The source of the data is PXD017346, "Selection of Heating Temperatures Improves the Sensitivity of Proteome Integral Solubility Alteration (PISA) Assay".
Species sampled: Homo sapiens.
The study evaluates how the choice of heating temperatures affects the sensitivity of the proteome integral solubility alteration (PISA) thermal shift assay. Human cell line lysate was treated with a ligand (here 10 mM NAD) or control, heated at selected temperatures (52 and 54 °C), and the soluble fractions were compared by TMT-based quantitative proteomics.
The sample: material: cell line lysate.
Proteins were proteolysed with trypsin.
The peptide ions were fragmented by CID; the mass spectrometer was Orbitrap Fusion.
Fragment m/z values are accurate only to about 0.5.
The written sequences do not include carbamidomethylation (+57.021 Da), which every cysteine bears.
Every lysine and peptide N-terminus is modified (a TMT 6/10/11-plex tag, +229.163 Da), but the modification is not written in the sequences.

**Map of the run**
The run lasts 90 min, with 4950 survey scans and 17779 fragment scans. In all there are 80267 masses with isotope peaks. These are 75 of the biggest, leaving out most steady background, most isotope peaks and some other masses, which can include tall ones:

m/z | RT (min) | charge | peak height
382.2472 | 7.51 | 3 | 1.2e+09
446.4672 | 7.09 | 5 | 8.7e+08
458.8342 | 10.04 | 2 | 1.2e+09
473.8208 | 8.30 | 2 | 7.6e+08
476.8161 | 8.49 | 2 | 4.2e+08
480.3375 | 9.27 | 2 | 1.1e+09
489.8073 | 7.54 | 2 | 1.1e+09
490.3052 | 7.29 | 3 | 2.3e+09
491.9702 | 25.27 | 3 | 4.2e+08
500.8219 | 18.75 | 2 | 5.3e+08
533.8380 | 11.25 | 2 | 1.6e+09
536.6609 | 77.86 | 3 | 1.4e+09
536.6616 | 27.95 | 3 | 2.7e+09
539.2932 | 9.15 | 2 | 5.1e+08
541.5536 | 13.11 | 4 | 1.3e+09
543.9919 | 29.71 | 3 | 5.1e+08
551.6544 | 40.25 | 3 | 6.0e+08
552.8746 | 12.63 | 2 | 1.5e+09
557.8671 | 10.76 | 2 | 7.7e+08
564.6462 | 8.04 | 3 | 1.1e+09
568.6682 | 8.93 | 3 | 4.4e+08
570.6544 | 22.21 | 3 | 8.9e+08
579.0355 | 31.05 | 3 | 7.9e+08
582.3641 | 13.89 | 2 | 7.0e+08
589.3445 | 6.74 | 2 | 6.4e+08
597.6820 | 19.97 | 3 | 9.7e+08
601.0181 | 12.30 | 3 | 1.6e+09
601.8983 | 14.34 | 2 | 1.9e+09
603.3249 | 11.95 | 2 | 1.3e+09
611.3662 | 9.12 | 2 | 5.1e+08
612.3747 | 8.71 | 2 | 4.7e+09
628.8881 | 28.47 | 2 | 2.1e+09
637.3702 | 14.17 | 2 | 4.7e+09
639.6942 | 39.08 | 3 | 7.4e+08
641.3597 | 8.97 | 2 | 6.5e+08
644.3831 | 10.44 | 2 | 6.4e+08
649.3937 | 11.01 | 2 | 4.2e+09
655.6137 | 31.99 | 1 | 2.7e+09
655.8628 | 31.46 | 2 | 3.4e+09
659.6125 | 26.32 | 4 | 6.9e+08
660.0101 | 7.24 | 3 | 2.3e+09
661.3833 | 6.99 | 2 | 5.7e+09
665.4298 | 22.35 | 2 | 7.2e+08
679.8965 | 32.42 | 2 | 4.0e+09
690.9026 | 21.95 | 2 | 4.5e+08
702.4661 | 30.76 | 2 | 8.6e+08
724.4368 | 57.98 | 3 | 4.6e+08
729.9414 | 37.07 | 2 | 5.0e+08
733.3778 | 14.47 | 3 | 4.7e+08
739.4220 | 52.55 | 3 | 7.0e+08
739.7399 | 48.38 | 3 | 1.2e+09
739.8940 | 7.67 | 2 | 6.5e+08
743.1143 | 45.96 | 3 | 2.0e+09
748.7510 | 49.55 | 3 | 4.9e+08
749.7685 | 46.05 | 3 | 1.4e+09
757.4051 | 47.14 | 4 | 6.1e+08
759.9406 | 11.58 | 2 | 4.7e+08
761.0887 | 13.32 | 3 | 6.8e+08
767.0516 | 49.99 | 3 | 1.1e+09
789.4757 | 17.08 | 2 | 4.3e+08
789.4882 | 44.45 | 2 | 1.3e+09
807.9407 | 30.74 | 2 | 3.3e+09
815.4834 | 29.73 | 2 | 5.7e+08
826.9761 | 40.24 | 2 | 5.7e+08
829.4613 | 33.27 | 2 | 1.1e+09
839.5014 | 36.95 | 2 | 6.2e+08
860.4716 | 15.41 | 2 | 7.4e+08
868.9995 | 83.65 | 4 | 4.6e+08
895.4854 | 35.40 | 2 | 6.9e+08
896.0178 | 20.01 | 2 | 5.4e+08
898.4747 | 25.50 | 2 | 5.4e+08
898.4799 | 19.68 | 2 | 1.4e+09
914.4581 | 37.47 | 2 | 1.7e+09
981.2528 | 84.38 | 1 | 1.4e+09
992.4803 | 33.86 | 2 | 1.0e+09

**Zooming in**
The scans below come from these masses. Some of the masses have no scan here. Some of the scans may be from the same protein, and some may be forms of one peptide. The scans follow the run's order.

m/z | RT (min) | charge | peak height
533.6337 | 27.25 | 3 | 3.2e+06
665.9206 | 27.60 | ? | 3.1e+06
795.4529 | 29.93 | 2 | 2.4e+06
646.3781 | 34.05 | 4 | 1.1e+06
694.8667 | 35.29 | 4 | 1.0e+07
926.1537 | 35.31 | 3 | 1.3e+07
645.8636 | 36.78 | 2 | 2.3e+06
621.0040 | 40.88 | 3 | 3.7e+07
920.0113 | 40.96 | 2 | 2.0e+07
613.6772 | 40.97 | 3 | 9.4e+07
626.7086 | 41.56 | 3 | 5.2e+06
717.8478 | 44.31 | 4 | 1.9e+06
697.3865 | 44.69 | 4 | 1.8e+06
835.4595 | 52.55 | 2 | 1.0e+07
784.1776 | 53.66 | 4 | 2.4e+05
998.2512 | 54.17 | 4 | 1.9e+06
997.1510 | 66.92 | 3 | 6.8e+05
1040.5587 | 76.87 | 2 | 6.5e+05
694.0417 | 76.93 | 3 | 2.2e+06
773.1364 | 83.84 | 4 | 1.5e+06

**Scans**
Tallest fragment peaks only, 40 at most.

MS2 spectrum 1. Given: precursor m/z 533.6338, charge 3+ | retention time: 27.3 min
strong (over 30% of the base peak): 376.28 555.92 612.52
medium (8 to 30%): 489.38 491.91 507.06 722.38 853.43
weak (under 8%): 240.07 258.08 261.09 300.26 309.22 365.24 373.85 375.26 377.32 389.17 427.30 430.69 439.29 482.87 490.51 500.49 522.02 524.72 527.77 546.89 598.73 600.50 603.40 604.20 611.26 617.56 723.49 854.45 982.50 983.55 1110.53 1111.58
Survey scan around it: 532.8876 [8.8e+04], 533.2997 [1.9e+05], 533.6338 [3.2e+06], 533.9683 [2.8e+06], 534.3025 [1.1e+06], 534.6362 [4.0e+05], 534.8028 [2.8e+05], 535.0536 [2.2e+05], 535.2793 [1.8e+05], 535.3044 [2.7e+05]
Leading candidate: LYSEMEQLK 99%
From: SHC SH2 domain-binding protein 1 (SHCBP1, Q8NEM2)
Explained peaks:
309.22: y3++
373.85: y4++
376.28: y1
377.32: y1 13C
427.30: b5++
489.38: y2
490.51: y2 13C
491.91: b6++
555.92: b7++
603.40: b8-H2O++
612.52: b8++
617.56: y3
722.38: b4
723.49: b4 13C
853.43: b5
854.45: b5 13C
982.50: b6
983.55: b6 13C
1110.53: b7
1111.58: b7 13C

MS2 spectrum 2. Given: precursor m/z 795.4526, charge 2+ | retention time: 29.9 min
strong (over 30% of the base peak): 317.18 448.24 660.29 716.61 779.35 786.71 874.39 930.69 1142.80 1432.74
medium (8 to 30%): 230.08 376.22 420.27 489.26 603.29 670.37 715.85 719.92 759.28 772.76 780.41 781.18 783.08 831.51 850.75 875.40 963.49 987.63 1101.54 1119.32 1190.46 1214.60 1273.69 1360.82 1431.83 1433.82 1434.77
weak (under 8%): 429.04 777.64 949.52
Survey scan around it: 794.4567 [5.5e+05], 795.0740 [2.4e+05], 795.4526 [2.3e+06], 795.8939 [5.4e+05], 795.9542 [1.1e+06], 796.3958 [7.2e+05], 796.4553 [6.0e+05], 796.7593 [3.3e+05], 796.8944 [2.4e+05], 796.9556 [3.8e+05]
Leading candidate: SMPDVDLNLK 99%
From: Neuroblast differentiation-associated protein AHNAK (AHNAK, Q09666)
Explained peaks:
317.18: b1
376.22: y1
420.27: a2
448.24: b2
489.26: y2
603.29: y3
660.29: b4
716.61: y4
759.28: b5
786.71: parent-H2O++
831.51: y5
874.39: b6
875.40: b6 13C
930.69: y6
987.63: b7
1101.54: b8
1142.80: y8
1214.60: b9
1273.69: y9

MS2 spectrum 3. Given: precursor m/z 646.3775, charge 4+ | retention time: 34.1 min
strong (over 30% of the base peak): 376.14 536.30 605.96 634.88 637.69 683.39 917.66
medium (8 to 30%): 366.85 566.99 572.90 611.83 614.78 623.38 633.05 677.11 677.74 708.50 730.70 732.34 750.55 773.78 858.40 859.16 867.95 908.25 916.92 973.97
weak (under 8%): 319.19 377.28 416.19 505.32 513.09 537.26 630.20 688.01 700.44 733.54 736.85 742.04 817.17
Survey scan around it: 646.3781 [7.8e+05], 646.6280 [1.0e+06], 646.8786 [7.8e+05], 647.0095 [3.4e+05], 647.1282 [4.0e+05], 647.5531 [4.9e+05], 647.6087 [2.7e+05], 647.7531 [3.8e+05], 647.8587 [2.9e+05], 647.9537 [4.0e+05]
Leading candidate: NKPLISYVGDSTVLTCK 99%
From: Embigin (EMB, Q6PCB8)
Explained peaks:
319.19: y3++
376.14: y1
377.28: y1 13C
513.09: b5++
536.30: y2
537.26: y2 13C
637.69: y3 or b7++
750.55: y4
773.78: b10++
817.17: b11++
867.95: b12++
908.25: b13-H2O++
916.92: b13++
973.97: b14++

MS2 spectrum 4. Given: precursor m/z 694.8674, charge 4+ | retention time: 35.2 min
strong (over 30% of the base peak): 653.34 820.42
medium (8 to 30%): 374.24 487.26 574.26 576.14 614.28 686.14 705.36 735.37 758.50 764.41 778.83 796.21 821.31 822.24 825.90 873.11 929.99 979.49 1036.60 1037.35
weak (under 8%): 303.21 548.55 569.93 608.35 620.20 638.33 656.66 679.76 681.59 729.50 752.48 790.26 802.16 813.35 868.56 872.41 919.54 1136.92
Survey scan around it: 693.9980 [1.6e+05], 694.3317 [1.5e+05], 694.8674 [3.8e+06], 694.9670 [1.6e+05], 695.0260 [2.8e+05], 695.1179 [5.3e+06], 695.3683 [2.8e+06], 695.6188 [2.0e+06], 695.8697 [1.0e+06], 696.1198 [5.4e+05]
Leading candidate: LLISLSQGNRDESTNVDMSLAQR 99%
From: Annexin A11 (ANXA11, P50995)
Explained peaks:
303.21: y2
374.24: y3
487.26: y4
574.26: y5
705.36: y6
778.83: b12++
820.42: y7
821.31: y7 13C
822.24: b13++
868.56: y15++
872.41: b14++
919.54: y8
929.99: b15++
979.49: b16++
1036.60: b17++

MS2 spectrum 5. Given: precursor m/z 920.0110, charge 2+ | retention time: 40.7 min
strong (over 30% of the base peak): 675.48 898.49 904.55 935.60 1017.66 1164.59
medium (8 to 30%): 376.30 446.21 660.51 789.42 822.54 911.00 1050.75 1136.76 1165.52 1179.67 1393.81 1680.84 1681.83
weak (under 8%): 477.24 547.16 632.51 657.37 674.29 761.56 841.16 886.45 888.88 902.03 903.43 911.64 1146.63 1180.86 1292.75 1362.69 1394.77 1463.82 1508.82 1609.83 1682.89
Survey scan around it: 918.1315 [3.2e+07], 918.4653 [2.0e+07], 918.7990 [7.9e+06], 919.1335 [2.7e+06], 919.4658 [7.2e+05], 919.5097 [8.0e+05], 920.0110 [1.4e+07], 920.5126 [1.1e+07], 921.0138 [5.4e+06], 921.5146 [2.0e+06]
Leading candidate: TDTLEDLFPTTK 99%
From: X-ray repair cross-complementing protein 5 (XRCC5, P13010)
Explained peaks:
376.30: y1
446.21: b2
477.24: y2
632.51: a4
657.37: y4-H2O
660.51: b4
675.48: y4
761.56: a5
789.42: b5
822.54: y5
886.45: b6-H2O
904.55: b6
911.00: parent-H2O++
935.60: y6
1017.66: b7
1050.75: y7
1146.63: b8-H2O
1164.59: b8
1165.52: b8 13C
1179.67: y8
1180.86: y8 13C
1292.75: y9
1362.69: b10
1393.81: y10
1394.77: y10 13C
1463.82: b11
1508.82: y11

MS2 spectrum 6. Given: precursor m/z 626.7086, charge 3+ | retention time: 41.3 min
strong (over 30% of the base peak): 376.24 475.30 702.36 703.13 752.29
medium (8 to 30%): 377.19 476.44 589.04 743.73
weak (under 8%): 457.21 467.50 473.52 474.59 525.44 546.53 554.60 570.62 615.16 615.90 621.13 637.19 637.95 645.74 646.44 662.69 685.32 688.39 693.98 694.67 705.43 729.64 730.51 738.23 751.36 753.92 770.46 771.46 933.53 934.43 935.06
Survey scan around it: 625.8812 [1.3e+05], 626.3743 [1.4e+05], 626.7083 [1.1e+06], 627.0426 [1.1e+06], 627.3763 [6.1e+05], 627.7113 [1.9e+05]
Leading candidate: ILNSLYNENLVK 99%
From: eIF5-mimic protein 2 (BZW1, Q7L1Q6)
Explained peaks:
376.24: y1
377.19: y1 13C
467.50: b6++
475.30: y2
476.44: y2 13C
589.04: b8++
702.36: y4 or b10++
752.29: b11++
770.46: b5
771.46: b5 13C
933.53: b6
934.43: b6 13C

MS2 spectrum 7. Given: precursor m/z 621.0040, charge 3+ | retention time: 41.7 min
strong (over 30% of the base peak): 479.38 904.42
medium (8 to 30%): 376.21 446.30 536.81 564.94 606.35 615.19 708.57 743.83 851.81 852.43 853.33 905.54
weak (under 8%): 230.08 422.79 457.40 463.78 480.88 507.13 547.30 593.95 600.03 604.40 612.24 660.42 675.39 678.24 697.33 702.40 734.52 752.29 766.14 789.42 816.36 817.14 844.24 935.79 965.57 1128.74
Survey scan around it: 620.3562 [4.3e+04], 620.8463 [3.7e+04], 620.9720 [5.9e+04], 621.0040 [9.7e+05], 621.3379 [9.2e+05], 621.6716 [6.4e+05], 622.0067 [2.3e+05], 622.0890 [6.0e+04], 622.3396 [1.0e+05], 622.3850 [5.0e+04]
Leading candidate: no confident match

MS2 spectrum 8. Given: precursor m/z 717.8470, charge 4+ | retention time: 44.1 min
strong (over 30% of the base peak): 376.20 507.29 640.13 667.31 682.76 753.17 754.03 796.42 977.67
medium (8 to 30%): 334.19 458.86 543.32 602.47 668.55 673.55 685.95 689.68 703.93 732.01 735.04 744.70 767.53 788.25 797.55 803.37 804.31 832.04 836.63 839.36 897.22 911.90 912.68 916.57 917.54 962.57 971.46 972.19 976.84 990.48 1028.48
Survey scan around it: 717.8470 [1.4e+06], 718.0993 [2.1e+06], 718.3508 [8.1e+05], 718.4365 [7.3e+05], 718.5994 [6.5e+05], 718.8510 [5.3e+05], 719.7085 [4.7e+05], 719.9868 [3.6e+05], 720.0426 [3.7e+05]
Leading candidate: LAEPYLCDSQVSTFTMECMK 99%
From: SHC SH2 domain-binding protein 1 (SHCBP1, Q8NEM2)
Explained peaks:
334.19: y3++
376.20: y1
507.29: y2
543.32: b3
640.13: b4 or b9++
667.31: y3
703.93: b10++
732.01: y10++
753.17: b11++
796.42: y4
797.55: y4 13C
803.37: b5
804.31: b5 13C
839.36: y12++
897.22: y13++
911.90: b14-H2O++
916.57: b6
917.54: b6 13C
962.57: b15-H2O++
971.46: b15++
976.84: y14++
1028.48: y6

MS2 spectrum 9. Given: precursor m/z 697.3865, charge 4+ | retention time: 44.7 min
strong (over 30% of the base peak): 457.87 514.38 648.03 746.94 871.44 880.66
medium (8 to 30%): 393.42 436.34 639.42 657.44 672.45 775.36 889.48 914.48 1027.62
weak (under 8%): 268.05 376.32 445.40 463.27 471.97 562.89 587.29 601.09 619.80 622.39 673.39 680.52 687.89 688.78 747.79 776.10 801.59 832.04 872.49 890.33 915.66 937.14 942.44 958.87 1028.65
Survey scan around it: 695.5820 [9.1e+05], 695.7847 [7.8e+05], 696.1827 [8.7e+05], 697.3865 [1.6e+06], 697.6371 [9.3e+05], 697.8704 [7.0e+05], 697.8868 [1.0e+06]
Leading candidate: AAASAALELPLGPAPVSVAPQAEAEAR 90%
From: SCAN domain-containing protein 1 (SCAND1, P57086)
Explained peaks:
393.42: b7++
436.34: y8++
457.87: b8++
514.38: b9++
648.03: b12++
672.45: b6
673.39: b6 13C
746.94: y15++
775.36: y16++
832.04: y17++
871.44: y8
872.49: y8 13C
880.66: y18++
914.48: b8
915.66: b8 13C
937.14: y19++
942.44: y9
1027.62: b9
1028.65: b9 13C

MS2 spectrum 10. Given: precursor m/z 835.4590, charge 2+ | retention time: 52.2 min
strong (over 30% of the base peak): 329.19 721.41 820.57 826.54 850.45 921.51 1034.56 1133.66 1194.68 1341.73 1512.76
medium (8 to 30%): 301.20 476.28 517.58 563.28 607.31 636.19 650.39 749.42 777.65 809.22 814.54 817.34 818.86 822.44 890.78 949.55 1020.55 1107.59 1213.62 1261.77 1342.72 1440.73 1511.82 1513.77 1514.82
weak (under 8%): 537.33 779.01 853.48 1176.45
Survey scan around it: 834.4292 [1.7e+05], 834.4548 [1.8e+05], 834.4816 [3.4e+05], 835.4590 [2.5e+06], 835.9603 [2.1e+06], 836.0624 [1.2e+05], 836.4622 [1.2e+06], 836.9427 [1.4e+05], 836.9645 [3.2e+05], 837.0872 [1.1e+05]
Leading candidate: VFSSAEALVQSFR 99%
From: Ubiquitin-protein ligase E3A (UBE3A, Q05086)
Explained peaks:
301.20: a1
329.19: b1
476.28: b2
537.33: y4
563.28: b3
636.19: y5
650.39: b4
721.41: b5
749.42: y6
820.57: y7
822.44: a6
826.54: parent-H2O++
850.45: b6
921.51: b7
949.55: y8
1020.55: y9
1034.56: b8
1107.59: y10
1133.66: b9
1176.45: y11-H2O
1194.68: y11
1261.77: b10
1341.73: y12
1342.72: y12 13C

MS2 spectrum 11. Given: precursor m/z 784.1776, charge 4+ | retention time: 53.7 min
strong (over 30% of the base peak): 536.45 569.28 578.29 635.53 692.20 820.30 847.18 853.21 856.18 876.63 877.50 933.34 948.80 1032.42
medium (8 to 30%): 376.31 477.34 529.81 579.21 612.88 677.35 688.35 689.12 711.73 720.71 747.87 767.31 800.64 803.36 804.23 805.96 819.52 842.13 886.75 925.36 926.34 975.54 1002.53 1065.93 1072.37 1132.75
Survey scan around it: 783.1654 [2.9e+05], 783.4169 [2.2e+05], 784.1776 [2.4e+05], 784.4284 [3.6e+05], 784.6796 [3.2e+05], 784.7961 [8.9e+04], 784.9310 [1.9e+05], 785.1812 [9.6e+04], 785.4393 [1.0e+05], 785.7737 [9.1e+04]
Leading candidate: not identified

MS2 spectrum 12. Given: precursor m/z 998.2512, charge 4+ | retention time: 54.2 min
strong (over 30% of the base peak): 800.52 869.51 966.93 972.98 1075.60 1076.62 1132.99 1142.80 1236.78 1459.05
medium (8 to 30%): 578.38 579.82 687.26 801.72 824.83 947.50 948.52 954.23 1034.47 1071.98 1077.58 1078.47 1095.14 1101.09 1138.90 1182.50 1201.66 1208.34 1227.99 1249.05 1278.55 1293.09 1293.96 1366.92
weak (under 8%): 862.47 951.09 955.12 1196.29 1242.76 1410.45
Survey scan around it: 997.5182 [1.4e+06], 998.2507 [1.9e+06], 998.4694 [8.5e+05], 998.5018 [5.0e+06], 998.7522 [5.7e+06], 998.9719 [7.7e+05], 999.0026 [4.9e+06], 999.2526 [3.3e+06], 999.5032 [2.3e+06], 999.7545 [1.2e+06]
Leading candidate: no confident match

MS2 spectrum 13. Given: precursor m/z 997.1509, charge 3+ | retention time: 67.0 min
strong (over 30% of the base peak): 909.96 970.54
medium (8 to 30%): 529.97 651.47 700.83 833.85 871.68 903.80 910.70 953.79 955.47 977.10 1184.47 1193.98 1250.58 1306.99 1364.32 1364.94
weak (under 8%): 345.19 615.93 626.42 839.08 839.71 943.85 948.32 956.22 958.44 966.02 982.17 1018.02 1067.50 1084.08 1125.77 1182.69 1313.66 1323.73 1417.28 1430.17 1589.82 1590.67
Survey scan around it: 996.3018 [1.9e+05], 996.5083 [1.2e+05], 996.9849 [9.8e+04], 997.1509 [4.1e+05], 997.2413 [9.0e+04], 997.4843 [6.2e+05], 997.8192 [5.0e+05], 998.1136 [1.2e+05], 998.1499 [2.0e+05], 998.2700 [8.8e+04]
Leading candidate: DKPSGDTAAVFEEGGDVDDLLDMI, carrying a sodium ion in place of a proton (+21.982 Da) at an undetermined site 90%
From: X-ray repair cross-complementing protein 5 (XRCC5, P13010)
Explained peaks:
345.19: b1
529.97: b6++
615.93: b8++
651.47: b9++
700.83: b10++
839.08: b12++
903.80: b13++
909.96: b22+++
955.47: y8
1018.02: b16++
1067.50: b17++
1184.47: y11
1193.98: b19++
1250.58: b20++
1306.99: b21++
1313.66: y12
1364.32: b22++
1430.17: b23++
1589.82: y14
1590.67: y14 13C

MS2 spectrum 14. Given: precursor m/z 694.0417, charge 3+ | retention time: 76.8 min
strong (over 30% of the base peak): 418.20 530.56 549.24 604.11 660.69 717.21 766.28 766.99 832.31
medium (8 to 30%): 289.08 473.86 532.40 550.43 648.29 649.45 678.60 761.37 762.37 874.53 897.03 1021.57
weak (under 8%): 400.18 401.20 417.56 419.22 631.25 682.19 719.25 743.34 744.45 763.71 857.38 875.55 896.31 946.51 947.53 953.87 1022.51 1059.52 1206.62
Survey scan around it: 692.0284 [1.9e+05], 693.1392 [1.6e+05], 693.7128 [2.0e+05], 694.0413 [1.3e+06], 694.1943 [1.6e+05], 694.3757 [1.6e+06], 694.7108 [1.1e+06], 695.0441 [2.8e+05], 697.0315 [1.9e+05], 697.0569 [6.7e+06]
Leading candidate: DPNYLNLFIIVMENR 99%
From: Ubiquitin-protein ligase E3A (UBE3A, Q05086)
Explained peaks:
289.08: y2
400.18: y3-H2O
401.20: y3-NH3
418.20: y3
419.22: y3 13C
473.86: b6++
530.56: b7++
549.24: y4
550.43: y4 13C
604.11: b8++
631.25: y5-NH3
648.29: y5
649.45: y5 13C
660.69: b9++
717.21: b10++
719.25: b4
743.34: y6-H2O
761.37: y6
762.37: y6 13C
766.28: b11++
832.31: b12++ or b5
857.38: y7-NH3
874.53: y7
875.55: y7 13C
896.31: b13++
946.51: b6
947.53: b6 13C
1021.57: y8
1022.51: y8 13C
1059.52: b7
1206.62: b8

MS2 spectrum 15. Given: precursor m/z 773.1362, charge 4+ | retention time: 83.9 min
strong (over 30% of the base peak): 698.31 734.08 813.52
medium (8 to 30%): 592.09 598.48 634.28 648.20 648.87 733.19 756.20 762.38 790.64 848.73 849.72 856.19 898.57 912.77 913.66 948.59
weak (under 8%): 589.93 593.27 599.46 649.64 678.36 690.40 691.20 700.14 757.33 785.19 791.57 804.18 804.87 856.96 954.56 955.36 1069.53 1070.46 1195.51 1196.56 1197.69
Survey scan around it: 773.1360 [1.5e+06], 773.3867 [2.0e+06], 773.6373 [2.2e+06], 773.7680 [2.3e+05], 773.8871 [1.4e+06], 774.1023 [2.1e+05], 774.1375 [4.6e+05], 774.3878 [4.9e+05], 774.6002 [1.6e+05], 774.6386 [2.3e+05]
Leading candidate: YAETLFDILVAGGMLAPGGTLADDM[Oxidation]M[Oxidation]R 85% / none of these 15%
From: eIF5-mimic protein 2 (BZW1, Q7L1Q6)
Explained peaks:
592.09: b8++
598.48: y11++
690.40: y13++
698.31: b10++
756.20: y14++
790.64: b13++
848.73: y17++
856.19: b14++
912.77: b15++
1069.53: b7
1195.51: y11
1196.56: y11 13C

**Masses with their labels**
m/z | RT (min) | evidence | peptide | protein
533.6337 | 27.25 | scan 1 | LYSEMEQLK | SHCBP1
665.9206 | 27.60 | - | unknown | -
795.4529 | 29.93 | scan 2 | SMPDVDLNLK | AHNAK
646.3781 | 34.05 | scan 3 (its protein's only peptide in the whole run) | NKPLISYVGDSTVLTCK | EMB (rests on one peptide)
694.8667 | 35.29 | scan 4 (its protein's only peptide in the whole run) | LLISLSQGNRDESTNVDMSLAQR | ANXA11 (rests on one peptide)
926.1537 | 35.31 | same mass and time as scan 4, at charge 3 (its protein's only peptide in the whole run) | LLISLSQGNRDESTNVDMSLAQR | ANXA11 (rests on one peptide)
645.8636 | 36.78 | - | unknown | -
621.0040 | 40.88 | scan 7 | unknown | -
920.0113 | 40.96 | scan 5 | TDTLEDLFPTTK | XRCC5
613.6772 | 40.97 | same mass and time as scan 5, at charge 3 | TDTLEDLFPTTK | XRCC5
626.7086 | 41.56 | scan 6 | ILNSLYNENLVK | BZW1
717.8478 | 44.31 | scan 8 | LAEPYLCDSQVSTFTMECMK | SHCBP1
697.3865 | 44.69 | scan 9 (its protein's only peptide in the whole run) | AAASAALELPLGPAPVSVAPQAEAEAR | SCAND1 (rests on one peptide)
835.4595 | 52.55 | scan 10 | VFSSAEALVQSFR | UBE3A
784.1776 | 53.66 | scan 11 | unknown | -
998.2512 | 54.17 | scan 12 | unknown | -
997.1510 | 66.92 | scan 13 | DKPSGDTAAVFEEGGDVDDLLDMI + a sodium ion in place of a proton (+21.982 Da) (site open) | XRCC5
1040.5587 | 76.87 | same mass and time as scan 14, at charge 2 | DPNYLNLFIIVMENR | UBE3A
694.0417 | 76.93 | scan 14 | DPNYLNLFIIVMENR | UBE3A
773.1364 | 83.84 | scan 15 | YAETLFDILVAGGMLAPGGTLADDM[Oxidation]M[Oxidation]R | BZW1

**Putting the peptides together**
- Scans 1 and 8: 2 peptides of SHC SH2 domain-binding protein 1 (SHCBP1, Q8NEM2). These scans cover residues 144-163 and 288-296 of its 672 residues.
- Scans 5 and 13: 2 peptides of X-ray repair cross-complementing protein 5 (XRCC5, P13010). These scans cover residues 470-481 and 709-732 of its 732 residues.
- Scans 6 and 15: 2 peptides of eIF5-mimic protein 2 (BZW1, Q7L1Q6). These scans cover residues 66-92 and 167-178 of its 419 residues.
- Scans 10 and 14: 2 peptides of Ubiquitin-protein ligase E3A (UBE3A, Q05086). These scans cover residues 156-168 and 280-294 of its 875 residues.